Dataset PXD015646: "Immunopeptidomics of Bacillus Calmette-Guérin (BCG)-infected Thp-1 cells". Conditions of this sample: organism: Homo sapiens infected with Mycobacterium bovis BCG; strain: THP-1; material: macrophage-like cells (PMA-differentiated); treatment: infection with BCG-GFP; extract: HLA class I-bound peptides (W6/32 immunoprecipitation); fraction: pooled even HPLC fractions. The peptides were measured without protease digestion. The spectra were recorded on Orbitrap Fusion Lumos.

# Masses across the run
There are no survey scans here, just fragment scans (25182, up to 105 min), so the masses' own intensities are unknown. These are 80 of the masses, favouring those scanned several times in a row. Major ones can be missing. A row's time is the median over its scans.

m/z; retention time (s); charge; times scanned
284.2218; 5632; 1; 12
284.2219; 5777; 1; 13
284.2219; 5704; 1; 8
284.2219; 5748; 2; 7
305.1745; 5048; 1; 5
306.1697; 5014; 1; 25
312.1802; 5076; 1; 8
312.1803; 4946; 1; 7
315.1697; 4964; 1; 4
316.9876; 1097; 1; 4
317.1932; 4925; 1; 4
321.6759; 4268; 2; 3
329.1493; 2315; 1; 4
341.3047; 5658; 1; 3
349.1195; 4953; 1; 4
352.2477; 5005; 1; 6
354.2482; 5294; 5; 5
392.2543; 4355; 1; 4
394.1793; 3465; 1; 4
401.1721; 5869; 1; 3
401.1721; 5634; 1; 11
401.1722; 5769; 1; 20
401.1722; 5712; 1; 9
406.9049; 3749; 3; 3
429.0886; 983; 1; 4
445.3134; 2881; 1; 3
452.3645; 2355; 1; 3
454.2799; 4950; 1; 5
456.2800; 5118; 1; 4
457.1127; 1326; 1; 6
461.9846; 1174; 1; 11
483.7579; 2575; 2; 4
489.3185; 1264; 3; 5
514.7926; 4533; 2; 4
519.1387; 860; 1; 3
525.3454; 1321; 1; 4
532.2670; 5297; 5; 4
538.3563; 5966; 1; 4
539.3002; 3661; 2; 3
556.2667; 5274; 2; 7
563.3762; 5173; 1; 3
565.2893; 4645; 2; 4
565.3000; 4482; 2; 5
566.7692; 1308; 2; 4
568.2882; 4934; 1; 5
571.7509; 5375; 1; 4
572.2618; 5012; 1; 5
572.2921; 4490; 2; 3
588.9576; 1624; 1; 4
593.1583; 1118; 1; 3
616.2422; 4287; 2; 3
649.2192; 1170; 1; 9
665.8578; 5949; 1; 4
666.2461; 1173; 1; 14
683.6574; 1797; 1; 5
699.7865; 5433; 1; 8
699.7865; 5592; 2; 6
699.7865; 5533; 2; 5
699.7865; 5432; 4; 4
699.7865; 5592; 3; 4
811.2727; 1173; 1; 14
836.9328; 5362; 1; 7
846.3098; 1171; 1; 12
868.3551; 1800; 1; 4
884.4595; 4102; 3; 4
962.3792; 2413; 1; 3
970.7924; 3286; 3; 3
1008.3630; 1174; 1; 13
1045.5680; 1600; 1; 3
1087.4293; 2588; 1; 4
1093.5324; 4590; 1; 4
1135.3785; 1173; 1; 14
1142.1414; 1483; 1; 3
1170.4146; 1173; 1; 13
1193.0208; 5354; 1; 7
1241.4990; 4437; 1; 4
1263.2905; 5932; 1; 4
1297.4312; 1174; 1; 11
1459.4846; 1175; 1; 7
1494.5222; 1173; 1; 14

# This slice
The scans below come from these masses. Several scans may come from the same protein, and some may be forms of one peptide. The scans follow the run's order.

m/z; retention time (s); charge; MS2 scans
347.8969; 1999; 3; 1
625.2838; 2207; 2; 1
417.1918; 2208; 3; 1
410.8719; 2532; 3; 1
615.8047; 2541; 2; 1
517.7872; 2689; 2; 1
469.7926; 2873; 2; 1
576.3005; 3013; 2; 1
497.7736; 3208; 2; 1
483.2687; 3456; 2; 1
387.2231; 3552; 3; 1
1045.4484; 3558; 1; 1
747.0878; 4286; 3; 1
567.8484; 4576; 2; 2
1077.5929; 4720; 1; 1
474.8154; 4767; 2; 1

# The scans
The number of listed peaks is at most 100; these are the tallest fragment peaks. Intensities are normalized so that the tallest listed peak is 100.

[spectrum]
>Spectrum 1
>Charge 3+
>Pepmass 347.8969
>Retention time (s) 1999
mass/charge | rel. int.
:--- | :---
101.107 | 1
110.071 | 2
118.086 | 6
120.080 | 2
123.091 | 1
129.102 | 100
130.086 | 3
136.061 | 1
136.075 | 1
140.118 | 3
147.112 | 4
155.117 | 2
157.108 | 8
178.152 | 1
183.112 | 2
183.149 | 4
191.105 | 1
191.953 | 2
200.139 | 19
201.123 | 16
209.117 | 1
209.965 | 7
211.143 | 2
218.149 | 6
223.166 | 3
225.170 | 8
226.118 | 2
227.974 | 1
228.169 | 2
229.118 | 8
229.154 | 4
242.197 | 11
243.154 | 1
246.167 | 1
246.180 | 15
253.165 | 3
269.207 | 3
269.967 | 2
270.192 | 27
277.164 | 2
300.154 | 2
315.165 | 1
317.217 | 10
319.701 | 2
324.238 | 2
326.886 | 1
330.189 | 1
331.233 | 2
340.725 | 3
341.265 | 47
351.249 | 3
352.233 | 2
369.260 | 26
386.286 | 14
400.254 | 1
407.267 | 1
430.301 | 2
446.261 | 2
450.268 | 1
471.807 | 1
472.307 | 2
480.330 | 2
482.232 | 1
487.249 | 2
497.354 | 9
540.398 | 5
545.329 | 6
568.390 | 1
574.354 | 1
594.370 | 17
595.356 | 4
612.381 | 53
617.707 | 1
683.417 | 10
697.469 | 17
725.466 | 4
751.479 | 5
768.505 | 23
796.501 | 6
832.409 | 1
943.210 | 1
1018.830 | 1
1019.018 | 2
Call: RLVKDIAKV
Assignment confidence: 99%
Close rivals: nothing close
Peak identities: immonium K 101.107, y1 118.086, int(AK) 200.139, int(DI-CO) 201.123, y2-H2O 228.169, int(DI) 229.118, y2-NH3 229.154, a2 242.197, y2 246.180, b2-NH3 253.165, b2 270.192, int(DIA) 300.154, y3 317.217, a3 341.265, b3-H2O 351.249, b3-NH3 352.233, b3 369.260, y4 430.301, b4-NH3 480.330, b4 497.354, y5 545.329, b5-H2O 594.370, b5-NH3 595.356, b5 612.381, a6 697.469, b6 725.466, a7 768.505, b7 796.501

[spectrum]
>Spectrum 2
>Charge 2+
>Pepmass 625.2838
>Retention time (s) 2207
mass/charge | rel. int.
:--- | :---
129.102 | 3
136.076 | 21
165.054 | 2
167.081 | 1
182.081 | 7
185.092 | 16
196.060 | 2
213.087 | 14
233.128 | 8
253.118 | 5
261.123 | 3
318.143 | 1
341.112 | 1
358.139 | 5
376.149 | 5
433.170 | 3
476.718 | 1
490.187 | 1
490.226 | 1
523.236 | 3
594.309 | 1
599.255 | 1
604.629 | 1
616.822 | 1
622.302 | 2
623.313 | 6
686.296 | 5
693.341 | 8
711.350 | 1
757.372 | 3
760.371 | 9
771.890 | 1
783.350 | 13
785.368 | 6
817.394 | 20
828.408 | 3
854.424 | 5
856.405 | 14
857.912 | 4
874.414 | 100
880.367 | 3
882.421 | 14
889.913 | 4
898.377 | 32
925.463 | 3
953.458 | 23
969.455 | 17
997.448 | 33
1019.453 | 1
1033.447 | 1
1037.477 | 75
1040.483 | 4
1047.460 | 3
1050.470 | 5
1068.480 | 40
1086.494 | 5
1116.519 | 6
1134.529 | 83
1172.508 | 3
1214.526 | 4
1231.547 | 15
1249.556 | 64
Call: DPYGGHRDVAY
Assignment confidence: 99%
Close rivals: nothing close
Peak identities: immonium Y 136.076, y1 182.081, a2 185.092, b2 213.087, int(PY-CO) 233.128, y2 253.118, int(PY) 261.123, int(PYG) 318.143, b3-H2O 358.139, b3 376.149, b4 433.170, b5 490.187, b9-H2O 2+ 490.226, y5 623.313, y6 760.371, b7 783.350, y7 817.394, y8-H2O 856.405, y8 874.414, b8-H2O 880.367, b8 898.377, a9 969.455, b9 997.448, y9 1037.477, a10 1040.483, b10-H2O 1050.470, b10 1068.480, y10-H2O 1116.519, y10 1134.529, p 1249.556

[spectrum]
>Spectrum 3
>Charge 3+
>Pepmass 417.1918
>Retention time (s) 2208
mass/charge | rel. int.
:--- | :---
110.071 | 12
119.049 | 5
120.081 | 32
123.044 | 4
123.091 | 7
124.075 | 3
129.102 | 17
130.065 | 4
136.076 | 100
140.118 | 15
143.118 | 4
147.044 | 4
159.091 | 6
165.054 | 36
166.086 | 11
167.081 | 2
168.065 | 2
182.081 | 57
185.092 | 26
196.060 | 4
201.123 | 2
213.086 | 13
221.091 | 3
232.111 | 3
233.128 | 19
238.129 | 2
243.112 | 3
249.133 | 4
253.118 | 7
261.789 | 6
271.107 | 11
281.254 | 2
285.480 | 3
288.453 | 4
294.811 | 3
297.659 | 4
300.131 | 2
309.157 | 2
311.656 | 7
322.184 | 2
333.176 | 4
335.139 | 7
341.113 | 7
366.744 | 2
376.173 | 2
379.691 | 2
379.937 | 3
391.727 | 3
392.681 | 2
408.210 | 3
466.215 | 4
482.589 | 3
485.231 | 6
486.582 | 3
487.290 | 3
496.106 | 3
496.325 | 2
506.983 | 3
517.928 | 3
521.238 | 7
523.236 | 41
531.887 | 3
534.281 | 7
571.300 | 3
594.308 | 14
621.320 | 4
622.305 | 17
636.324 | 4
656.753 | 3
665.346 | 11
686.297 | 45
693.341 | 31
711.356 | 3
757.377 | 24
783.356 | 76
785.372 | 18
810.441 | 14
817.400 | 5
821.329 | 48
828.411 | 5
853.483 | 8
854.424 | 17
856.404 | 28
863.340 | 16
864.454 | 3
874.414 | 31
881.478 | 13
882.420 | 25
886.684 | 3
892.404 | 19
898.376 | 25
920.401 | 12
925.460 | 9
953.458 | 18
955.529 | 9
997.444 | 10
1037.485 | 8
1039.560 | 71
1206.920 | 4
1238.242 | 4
Same neutral mass as scan 2, at another charge and at about the same time. Shared peaks include scan 2's b7, b8, b9, y1, y2, y7, y8 and y9.
Call: DPYGGHRDVAY
Assignment confidence: 99%
Close rivals: nothing close
Peak identities: immonium H 110.071, immonium Y 136.076, y1 182.081, a2 185.092, b2 213.086, y2 253.118, int(GGHR) 408.210, int(GHRD) 466.215, b7 783.356, y7 817.400, y8-H2O 856.404, y8 874.414, b8 898.376, b9 997.444, y9 1037.485

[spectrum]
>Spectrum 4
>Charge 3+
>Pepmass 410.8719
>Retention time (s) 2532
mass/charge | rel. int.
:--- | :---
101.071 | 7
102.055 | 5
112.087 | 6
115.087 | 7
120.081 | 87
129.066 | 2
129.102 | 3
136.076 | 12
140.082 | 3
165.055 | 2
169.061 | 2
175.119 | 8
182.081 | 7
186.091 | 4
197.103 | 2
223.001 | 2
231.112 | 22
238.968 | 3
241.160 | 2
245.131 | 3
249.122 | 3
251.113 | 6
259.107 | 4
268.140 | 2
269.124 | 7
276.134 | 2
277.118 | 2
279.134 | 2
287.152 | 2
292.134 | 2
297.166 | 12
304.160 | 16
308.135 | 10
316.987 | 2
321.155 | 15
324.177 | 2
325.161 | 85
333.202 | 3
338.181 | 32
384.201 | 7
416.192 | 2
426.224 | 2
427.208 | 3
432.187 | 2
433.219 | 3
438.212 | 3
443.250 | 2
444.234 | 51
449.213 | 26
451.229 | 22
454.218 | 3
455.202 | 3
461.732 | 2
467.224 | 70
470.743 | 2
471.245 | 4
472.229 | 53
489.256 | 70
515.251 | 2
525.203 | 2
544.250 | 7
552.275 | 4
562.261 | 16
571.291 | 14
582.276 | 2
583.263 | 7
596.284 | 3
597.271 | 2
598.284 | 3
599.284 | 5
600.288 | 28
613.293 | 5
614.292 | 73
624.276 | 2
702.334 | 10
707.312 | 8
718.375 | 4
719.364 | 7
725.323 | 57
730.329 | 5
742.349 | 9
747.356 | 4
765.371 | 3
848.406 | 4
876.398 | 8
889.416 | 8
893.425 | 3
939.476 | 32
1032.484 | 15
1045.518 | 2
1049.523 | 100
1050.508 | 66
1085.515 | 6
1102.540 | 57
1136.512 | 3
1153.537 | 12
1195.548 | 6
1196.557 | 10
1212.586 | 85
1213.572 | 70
Call: QGRFQFERY
Assignment confidence: 99%
Close rivals: nothing close
Peak identities: a1 101.071, immonium E 102.055, immonium R-NH3 112.087, immonium F 120.081, immonium Y 136.076, b2-NH3 169.061, y1 182.081, b4 2+ 245.131, int(FE-CO) 249.122, int(FE-H2O) 259.107, int(FQ) 276.134, int(FE) 277.118, y2-NH3 321.155, b3-H2O 324.177, b3-NH3 325.161, y2 338.181, int(FER) 433.219, b7-H2O 2+ 438.212, y3-H2O 449.213, y3 467.224, b4-H2O 471.245, b4-NH3 472.229, b4 489.256, y4-H2O 596.284, b5-NH3 600.288, y4 614.292, y5-NH3 725.323, y5 742.349, b6-NH3 747.356, b7-NH3 876.398, y6 889.416, b7 893.425, y7 1045.518, b8 1049.523, y8-NH3 1085.515, y8 1102.540

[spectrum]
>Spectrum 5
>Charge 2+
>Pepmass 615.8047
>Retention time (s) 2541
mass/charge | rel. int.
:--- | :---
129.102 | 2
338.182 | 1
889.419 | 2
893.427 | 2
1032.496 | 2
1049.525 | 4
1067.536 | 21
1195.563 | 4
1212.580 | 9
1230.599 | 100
Same neutral mass as scan 4, in a different charge state and at about the same time. The peaks in common include that scan's b7, b8, y2 and y6.
Call: QGRFQFERY
Assignment confidence: 90%
Close rivals: nothing close
Peak identities: y2 338.182, y6 889.419, b7 893.427, b8-NH3 1032.496, b8 1049.525, p 1230.599

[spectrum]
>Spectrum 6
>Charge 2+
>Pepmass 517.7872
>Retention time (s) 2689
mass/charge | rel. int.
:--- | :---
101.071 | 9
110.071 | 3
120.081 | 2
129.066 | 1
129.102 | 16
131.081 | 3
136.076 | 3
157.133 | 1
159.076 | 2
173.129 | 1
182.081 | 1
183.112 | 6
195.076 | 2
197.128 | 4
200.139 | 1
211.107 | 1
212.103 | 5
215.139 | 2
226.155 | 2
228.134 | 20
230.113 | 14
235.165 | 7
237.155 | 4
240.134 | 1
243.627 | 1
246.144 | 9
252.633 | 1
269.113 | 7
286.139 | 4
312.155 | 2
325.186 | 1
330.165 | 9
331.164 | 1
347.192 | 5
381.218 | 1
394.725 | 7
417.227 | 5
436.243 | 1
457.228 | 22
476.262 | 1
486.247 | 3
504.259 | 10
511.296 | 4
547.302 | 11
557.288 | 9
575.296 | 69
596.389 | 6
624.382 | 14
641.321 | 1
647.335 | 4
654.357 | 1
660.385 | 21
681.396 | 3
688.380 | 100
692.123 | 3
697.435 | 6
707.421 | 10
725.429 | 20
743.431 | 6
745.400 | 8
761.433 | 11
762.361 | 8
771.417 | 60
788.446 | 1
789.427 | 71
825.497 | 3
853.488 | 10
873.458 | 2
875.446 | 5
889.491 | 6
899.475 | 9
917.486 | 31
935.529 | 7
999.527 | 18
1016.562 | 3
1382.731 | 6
Call: RLM(+15.99)SALTQV
Assignment confidence: 99%
Close rivals: nothing close
Peak identities: immonium Q 101.071, int(SA-CO) 131.081, int(SA) 159.076, int(LT-H2O) 197.128, int(TQ-H2O) 212.103, int(LT) 215.139, y2-H2O 228.134, int(TQ) 230.113, b4-H2O 2+ 243.627, y2 246.144, b4 2+ 252.633, y3-NH3 330.165, y3 347.192, b3 417.227, a4 476.262, b4-H2O 486.247, b4 504.259, b5-CH4SO 511.296, a5 547.302, b5-H2O 557.288, b5 575.296, b6-CH4SO 624.382, a6 660.385, b6 688.380, b7-CH4SO 725.429, a7 761.433, b7-H2O 771.417, b7 789.427, b8-CH4SO 853.488, a8 889.491, b8-H2O 899.475, b8 917.486

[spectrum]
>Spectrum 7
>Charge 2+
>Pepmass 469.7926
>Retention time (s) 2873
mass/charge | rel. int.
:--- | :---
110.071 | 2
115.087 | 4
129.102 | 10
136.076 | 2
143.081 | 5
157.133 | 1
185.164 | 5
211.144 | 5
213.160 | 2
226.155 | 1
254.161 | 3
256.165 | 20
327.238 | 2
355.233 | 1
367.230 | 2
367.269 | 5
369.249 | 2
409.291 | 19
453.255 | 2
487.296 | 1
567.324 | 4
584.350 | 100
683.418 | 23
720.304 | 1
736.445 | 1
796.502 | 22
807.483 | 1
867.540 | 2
Call: AALVPRQAL
Assignment confidence: 99%
Close rivals: nothing close
Peak identities: a2 115.087, b2 143.081, int(LV-CO) 185.164, int(LV) 213.160, int(PR) 254.161, b3 256.165, a4 327.238, b4 355.233, int(PRQA) 453.255, y4 487.296, y5-NH3 567.324, y5 584.350, y6 683.418, b7 736.445, y7 796.502, b8 807.483, y8 867.540

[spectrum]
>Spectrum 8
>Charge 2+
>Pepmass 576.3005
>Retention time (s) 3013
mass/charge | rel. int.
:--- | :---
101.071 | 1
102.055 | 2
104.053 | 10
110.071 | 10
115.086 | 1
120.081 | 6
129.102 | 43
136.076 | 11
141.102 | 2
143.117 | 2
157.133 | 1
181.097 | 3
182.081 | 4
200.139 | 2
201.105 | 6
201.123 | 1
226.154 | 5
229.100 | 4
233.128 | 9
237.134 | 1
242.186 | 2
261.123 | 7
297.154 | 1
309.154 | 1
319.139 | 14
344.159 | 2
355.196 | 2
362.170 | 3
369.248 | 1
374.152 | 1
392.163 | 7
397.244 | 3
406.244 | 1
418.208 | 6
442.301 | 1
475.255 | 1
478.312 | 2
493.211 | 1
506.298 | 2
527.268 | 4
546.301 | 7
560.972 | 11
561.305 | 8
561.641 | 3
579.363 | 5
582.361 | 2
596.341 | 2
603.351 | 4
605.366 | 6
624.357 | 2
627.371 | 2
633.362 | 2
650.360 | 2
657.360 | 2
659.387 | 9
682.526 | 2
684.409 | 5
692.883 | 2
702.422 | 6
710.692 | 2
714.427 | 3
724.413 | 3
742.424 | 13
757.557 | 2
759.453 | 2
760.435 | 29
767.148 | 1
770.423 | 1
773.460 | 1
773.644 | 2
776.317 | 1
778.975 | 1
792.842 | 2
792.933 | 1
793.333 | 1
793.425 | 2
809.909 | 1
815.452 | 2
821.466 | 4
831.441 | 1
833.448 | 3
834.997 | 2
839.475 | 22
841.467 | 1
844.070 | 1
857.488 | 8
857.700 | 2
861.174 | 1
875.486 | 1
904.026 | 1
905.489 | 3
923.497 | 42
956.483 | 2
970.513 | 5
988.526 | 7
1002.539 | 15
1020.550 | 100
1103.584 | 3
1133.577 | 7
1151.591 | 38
Call: MPYTLKVHY
Assignment confidence: 99%
Close rivals: nothing close
Peak identities: immonium M 104.053, immonium H 110.071, immonium Y 136.076, y1 182.081, a2 201.105, b2 229.100, int(PY-CO) 233.128, int(VH) 237.134, int(LK) 242.186, int(PY) 261.123, y2 319.139, int(PYT-H2O) 344.159, int(PYT) 362.170, b3-H2O 374.152, b3 392.163, y3 418.208, int(TLKV) 442.301, int(PYTL) 475.255, int(LKVH) 478.312, b4 493.211, int(YTLK) 506.298, y4 546.301, int(PYTLK) 603.351, y5 659.387, int(PYTLKV) 702.422, y6-H2O 742.424, y6 760.435, b7-H2O 815.452, y7-H2O 905.489, y7 923.497, b8 970.513, y8-H2O 1002.539, y8 1020.550, p 1151.591

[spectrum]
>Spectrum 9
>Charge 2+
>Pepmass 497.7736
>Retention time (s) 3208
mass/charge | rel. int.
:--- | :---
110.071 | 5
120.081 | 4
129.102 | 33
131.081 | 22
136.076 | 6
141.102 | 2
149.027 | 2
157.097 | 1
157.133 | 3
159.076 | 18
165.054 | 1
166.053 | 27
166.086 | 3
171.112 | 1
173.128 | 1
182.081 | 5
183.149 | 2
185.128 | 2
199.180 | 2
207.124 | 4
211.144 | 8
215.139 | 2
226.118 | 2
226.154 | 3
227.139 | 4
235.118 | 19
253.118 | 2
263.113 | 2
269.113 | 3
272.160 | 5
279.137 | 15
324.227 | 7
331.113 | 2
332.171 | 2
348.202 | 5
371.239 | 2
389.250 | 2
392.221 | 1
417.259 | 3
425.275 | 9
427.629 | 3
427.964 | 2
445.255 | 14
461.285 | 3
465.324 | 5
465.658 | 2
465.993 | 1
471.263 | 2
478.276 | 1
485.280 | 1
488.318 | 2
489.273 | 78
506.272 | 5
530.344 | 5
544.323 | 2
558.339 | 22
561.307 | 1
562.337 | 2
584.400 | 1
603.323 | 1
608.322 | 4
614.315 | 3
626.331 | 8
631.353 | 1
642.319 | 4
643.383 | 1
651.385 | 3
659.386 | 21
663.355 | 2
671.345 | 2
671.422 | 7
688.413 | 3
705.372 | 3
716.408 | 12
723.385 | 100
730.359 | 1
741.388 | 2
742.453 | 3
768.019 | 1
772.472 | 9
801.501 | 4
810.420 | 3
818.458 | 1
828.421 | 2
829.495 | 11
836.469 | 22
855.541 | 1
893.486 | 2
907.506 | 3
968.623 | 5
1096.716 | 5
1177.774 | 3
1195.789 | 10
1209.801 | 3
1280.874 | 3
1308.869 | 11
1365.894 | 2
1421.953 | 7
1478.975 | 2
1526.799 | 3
Call: SAIPHPLIM(+15.99)
Assignment confidence: 99%
Close rivals: nothing close
Peak identities: immonium H 110.071, a2 131.081, int(AI-CO) 157.133, b2 159.076, y1 166.053, int(IP-CO) 183.149, int(AI) 185.128, int(PH-CO) 207.124, int(IP) 211.144, y2-CH4SO 215.139, int(PH) 235.118, b3 272.160, y2 279.137, int(PLI) 324.227, int(PHP) 332.171, int(IPH) 348.202, y3 392.221, y4-CH4SO 425.275, int(IPHP) 445.255, int(HPLI) 461.285, y4-H2O 471.263, a5 478.276, y4 489.273, b5 506.272, int(PHPLI) 558.339, y5-CH4SO 562.337, b6 603.323, y5 626.331, y6-CH4SO 659.386, a7 688.413, b7 716.408, y6 723.385, y7-CH4SO 772.472, a8 801.501, b8 829.495, y7 836.469, y8 907.506

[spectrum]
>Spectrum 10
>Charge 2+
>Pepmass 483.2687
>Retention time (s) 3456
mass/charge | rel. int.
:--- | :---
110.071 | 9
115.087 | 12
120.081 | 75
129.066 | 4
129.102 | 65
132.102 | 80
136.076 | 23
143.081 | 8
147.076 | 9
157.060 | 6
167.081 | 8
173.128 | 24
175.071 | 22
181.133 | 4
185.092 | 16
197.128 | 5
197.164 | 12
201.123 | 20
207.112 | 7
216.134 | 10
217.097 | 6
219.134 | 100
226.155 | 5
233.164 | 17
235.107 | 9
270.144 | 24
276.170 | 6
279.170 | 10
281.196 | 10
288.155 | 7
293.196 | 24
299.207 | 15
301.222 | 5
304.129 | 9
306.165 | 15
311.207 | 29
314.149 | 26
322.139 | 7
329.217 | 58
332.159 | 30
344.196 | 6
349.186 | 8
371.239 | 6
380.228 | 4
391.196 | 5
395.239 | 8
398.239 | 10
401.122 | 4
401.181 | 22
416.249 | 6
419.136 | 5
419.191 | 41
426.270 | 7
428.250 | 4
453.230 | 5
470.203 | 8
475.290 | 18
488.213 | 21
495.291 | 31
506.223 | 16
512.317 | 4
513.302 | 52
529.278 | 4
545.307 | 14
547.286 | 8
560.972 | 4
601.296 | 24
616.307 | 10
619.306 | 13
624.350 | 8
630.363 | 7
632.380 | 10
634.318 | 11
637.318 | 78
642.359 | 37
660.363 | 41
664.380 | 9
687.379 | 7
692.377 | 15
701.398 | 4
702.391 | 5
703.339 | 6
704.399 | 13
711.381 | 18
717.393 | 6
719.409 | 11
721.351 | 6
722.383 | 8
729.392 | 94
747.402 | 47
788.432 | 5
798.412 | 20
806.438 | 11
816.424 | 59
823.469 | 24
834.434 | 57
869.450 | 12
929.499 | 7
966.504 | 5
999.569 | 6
Call: KSIPSFSSL
Assignment confidence: 99%
Close rivals: nothing close
Peak identities: immonium F 120.081, y1 132.102, int(SS-CO) 147.076, int(SS-H2O) 157.060, int(PS-H2O) 167.081, int(SS) 175.071, int(PS) 185.092, y2-H2O 201.123, int(SF-CO) 207.112, b2 216.134, int(SF-H2O) 217.097, y2 219.134, int(SF) 235.107, y3-H2O 288.155, a3 301.222, int(SFS-H2O) 304.129, y3 306.165, b3-H2O 311.207, int(PSF-H2O) 314.149, int(SFS) 322.139, b3 329.217, int(PSF) 332.159, int(PSFS) 419.191, b4 426.270, y4 453.230, b5-H2O 495.291, int(PSFSS) 506.223, b5 513.302, y6-H2O 619.306, y6 637.318, b6-H2O 642.359, a7 719.409, b7-H2O 729.392, b7 747.402, a8 806.438, b8-H2O 816.424, b8 834.434

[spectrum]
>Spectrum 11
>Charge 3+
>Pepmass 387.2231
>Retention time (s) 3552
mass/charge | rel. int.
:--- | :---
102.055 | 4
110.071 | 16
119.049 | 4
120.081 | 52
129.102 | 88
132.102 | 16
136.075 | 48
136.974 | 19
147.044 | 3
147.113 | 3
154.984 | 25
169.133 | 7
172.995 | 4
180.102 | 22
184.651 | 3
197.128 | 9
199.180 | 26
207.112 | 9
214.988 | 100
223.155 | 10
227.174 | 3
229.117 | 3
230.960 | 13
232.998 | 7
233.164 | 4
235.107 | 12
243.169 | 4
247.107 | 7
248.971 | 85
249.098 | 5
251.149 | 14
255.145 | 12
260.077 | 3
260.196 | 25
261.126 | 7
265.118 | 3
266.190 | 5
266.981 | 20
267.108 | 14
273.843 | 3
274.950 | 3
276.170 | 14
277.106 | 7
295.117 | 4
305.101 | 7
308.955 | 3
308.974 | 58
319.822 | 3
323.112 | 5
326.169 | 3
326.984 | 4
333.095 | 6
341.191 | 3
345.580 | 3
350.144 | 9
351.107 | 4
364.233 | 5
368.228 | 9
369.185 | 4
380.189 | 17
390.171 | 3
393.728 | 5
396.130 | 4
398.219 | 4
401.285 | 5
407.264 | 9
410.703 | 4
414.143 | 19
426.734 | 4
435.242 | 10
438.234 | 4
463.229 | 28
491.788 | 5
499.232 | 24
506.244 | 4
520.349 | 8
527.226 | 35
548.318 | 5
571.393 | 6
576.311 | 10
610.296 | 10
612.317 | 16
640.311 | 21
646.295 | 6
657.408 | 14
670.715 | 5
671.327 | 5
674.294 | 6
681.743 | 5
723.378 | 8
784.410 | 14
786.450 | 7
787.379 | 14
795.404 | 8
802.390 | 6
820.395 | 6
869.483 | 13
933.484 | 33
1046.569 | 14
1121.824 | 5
Call: LLM(+15.99)EHIFKL
Assignment confidence: 99%
Close rivals: nothing close
Peak identities: immonium E 102.055, immonium H 110.071, immonium F 120.081, y1 132.102, a2 199.180, b2 227.174, y2-NH3 243.169, y2 260.196, y6 2+ 393.728, y3 407.264, y4 520.349, b5-CH4SO 576.311, a5 612.317, b5 640.311, y5 657.408, y6 786.450, y7-CH4SO 869.483, y7 933.484, y8 1046.569

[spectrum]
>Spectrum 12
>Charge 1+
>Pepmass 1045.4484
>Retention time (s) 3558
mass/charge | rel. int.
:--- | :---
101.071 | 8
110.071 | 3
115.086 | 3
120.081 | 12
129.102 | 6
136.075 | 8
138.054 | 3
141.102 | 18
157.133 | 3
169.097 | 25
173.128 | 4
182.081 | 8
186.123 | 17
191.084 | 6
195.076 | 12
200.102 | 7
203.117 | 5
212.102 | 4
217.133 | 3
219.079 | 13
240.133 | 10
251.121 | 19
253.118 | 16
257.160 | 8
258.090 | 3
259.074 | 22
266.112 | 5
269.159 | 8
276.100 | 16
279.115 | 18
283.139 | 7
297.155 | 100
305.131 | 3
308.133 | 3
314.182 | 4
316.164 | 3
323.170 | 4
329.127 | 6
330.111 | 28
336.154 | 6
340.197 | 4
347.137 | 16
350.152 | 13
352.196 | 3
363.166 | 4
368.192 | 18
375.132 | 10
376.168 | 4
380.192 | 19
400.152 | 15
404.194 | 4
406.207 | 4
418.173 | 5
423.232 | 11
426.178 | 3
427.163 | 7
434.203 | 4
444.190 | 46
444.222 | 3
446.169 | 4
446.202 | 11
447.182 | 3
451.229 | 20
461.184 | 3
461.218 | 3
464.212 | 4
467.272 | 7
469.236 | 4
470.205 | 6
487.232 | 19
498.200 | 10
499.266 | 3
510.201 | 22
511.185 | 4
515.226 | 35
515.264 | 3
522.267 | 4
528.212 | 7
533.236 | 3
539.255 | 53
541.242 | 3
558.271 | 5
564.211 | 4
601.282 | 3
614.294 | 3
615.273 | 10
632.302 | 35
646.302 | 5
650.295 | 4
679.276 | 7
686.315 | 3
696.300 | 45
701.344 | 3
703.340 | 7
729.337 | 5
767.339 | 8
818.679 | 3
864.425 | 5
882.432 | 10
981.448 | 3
Call: FMAPAQM(+15.99)AY
Assignment confidence: 99%
Close rivals: nothing close
Peak identities: immonium Q 101.071, immonium F 120.081, immonium Y 136.075, y1 182.081, a2 251.121, y2 253.118, b2 279.115, y3-CH4SO 336.154, b3 350.152, y3 400.152, y4-CH4SO 464.212, y4-H2O 510.201, y4-NH3 511.185, y4 528.212, y6-CH4SO 632.302, b6 646.302, y6-NH3 679.276, y6 696.300, y7-CH4SO 703.340, b7-CH4SO 729.337, y7 767.339, p-CH4SO 981.448

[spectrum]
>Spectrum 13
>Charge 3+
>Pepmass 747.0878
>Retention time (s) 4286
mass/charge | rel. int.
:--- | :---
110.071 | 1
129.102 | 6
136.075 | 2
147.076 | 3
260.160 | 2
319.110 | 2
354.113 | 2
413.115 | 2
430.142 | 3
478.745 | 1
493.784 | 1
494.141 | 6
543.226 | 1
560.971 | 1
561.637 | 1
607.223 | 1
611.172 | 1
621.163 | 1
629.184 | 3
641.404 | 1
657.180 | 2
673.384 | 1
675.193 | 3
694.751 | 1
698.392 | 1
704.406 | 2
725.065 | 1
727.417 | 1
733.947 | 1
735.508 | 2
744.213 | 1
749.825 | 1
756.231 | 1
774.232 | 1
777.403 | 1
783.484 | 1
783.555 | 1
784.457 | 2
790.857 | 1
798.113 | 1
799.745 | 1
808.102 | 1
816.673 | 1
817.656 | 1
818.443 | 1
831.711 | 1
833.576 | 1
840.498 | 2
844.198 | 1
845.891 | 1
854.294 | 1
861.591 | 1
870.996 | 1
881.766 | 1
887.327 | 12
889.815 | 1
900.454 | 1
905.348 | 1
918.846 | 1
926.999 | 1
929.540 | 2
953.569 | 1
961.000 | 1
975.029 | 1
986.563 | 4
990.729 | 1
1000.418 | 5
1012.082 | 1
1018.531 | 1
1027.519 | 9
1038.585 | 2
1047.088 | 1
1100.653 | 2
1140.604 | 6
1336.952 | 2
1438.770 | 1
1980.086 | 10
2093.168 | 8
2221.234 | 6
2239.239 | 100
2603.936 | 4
Call: ESPERPFLAILGGAKVADKIQ
Assignment confidence: 99%
Close rivals: nothing close
Peak identities: y1 147.076, y2 260.160, b8 2+ 478.745, y10 2+ 493.784, y6 673.384, y7-NH3 784.457, y9 929.540, y10 986.563, y19 2+ 1012.082, b9 1027.519, b20-NH3 2+ 1038.585, b20 2+ 1047.088, b10 1140.604, b14 1438.770, b19 1980.086, b20 2093.168, p 2239.239

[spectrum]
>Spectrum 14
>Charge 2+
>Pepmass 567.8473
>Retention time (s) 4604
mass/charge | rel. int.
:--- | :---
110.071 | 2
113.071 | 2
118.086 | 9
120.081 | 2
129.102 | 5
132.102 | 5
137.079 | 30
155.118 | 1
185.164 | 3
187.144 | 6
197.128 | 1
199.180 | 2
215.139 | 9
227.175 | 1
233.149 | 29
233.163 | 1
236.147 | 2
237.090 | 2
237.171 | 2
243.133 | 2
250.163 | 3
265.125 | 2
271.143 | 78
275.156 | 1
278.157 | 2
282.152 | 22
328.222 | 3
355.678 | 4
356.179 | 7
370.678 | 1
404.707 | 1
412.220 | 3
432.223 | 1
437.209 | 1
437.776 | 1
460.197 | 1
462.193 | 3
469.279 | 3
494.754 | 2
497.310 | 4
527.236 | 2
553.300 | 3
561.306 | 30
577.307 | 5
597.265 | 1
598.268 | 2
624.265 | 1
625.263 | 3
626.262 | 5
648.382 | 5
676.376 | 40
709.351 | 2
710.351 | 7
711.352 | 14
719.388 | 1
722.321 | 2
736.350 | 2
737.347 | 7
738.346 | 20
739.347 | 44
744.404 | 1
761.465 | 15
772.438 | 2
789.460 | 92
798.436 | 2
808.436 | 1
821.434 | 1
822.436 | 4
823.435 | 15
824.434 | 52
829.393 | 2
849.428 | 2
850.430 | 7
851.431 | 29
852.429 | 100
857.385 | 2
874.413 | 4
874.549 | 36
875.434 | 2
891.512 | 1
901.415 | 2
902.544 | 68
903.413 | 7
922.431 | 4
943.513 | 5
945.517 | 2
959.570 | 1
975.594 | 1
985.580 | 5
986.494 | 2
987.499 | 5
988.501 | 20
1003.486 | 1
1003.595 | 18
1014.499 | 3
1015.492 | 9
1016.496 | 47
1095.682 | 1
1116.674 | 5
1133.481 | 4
Call: RLYSGVLITL
Assignment confidence: 90%
Close rivals: nothing close
Peak identities: y1 132.102, y2-H2O 215.139, y2 233.149, y3-H2O 328.222, b5 577.307, a6 648.382, b6 676.376, a7 761.465, b7-NH3 772.438, b7 789.460, a8 874.549, b8 902.544, a9 975.594, b9-H2O 985.580, b9 1003.595

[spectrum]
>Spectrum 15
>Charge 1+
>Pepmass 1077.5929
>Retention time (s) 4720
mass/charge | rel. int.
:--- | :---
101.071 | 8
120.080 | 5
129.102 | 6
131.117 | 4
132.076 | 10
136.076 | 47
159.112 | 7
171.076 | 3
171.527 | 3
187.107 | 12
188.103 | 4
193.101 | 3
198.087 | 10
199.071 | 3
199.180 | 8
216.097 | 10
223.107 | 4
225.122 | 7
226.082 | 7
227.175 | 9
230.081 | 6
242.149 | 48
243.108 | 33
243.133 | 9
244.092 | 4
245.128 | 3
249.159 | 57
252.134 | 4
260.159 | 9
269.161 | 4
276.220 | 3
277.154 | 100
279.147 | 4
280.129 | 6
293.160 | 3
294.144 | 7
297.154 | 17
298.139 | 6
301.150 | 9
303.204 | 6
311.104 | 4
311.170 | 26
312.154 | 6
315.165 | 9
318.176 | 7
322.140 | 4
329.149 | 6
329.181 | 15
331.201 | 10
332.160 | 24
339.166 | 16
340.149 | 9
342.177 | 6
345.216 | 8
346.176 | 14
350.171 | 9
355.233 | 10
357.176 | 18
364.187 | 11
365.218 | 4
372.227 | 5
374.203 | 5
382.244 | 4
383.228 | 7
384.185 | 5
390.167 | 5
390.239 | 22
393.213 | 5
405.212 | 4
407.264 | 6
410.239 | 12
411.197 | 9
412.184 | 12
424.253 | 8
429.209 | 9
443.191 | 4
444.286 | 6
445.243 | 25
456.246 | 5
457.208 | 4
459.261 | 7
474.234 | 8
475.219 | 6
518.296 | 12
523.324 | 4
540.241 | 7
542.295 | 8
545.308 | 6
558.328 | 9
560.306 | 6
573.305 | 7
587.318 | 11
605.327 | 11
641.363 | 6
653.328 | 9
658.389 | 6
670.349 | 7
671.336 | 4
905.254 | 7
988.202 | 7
Call: YLLQSVNQL
Assignment confidence: 99%
Close rivals: nothing close
Peak identities: immonium Q 101.071, immonium Y 136.076, y2-H2O 242.149, a2 249.159, y2 260.159, b2 277.154, int(QSV-H2O) 297.154, int(SVN) 301.150, int(LQS-H2O) 311.170, int(QSV) 315.165, int(LQS) 329.181, int(VNQ) 342.177, int(LLQ) 355.233, y3 374.203, b3 390.239, int(QSVN) 429.209, y4-NH3 456.246, b4 518.296, y5-H2O 542.295, y5 560.306, b5-H2O 587.318, b5 605.327, y6-H2O 670.349, y6-NH3 671.336

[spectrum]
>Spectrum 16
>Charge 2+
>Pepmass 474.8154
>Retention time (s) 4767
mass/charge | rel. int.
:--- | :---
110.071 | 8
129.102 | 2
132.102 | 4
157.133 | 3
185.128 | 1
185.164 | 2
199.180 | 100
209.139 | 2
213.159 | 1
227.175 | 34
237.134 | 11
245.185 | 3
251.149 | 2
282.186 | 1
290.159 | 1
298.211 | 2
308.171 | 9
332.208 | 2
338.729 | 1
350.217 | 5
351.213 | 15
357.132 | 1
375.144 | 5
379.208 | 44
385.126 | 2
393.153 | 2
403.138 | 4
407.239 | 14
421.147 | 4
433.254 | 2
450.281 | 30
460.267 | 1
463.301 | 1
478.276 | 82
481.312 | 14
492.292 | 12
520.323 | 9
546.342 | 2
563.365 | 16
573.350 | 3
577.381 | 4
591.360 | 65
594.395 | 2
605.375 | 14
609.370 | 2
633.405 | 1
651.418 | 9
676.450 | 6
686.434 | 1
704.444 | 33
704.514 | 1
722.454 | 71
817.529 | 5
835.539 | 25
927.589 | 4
Call: LLAGLHVLL
Assignment confidence: 99%
Close rivals: nothing close
Peak identities: immonium H 110.071, y1 132.102, int(LA-CO) 157.133, int(LA) 185.128, int(VL-CO) 185.164, a2 199.180, int(HV-CO) 209.139, int(VL) 213.159, b2 227.175, int(HV) 237.134, y2 245.185, int(LH) 251.149, b3 298.211, int(GLH) 308.171, int(LHV) 350.217, int(AGLH) 379.208, int(GLHV) 407.239, y4-H2O 463.301, y4 481.312, a6 577.381, y5 594.395, b6 605.375, y6 651.418, a7 676.450, b7-H2O 686.434, b7 704.444, y7 722.454, b8 817.529, y8 835.539

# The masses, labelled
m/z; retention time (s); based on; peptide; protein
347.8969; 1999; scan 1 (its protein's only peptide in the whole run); RLVKDIAKV; ACTRT3 (rests on one peptide)
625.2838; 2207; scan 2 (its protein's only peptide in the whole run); DPYGGHRDVAY; MED13L (rests on one peptide)
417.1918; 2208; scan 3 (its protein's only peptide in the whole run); DPYGGHRDVAY; MED13L (rests on one peptide)
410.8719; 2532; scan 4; QGRFQFERY; UBR2
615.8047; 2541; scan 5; QGRFQFERY; UBR2
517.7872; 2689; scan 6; RLM(+15.99)SALTQV; RASAL2
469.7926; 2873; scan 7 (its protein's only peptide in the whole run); AALVPRQAL; CORO7 (rests on one peptide)
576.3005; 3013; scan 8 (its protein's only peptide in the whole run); MPYTLKVHY; NCF2 (rests on one peptide)
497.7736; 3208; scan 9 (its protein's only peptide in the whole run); SAIPHPLIM(+15.99); COPS2 (rests on one peptide)
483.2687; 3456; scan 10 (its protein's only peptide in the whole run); KSIPSFSSL; PPARD (rests on one peptide)
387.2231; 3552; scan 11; LLM(+15.99)EHIFKL; NR2C1
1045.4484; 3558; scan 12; FMAPAQM(+15.99)AY; SMAP2
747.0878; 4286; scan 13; ESPERPFLAILGGAKVADKIQ; PGK1
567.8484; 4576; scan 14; RLYSGVLITL; CCNL2
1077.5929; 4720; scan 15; YLLQSVNQL; SMCHD1
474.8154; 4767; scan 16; LLAGLHVLL; UBR2

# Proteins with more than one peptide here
- Scans 4, 5 and 16: 2 peptides of E3 ubiquitin-protein ligase UBR2 (UBR2, Q8IWV8, Homo sapiens). These scans cover residues 455-463 and 617-625 of its 1755 residues.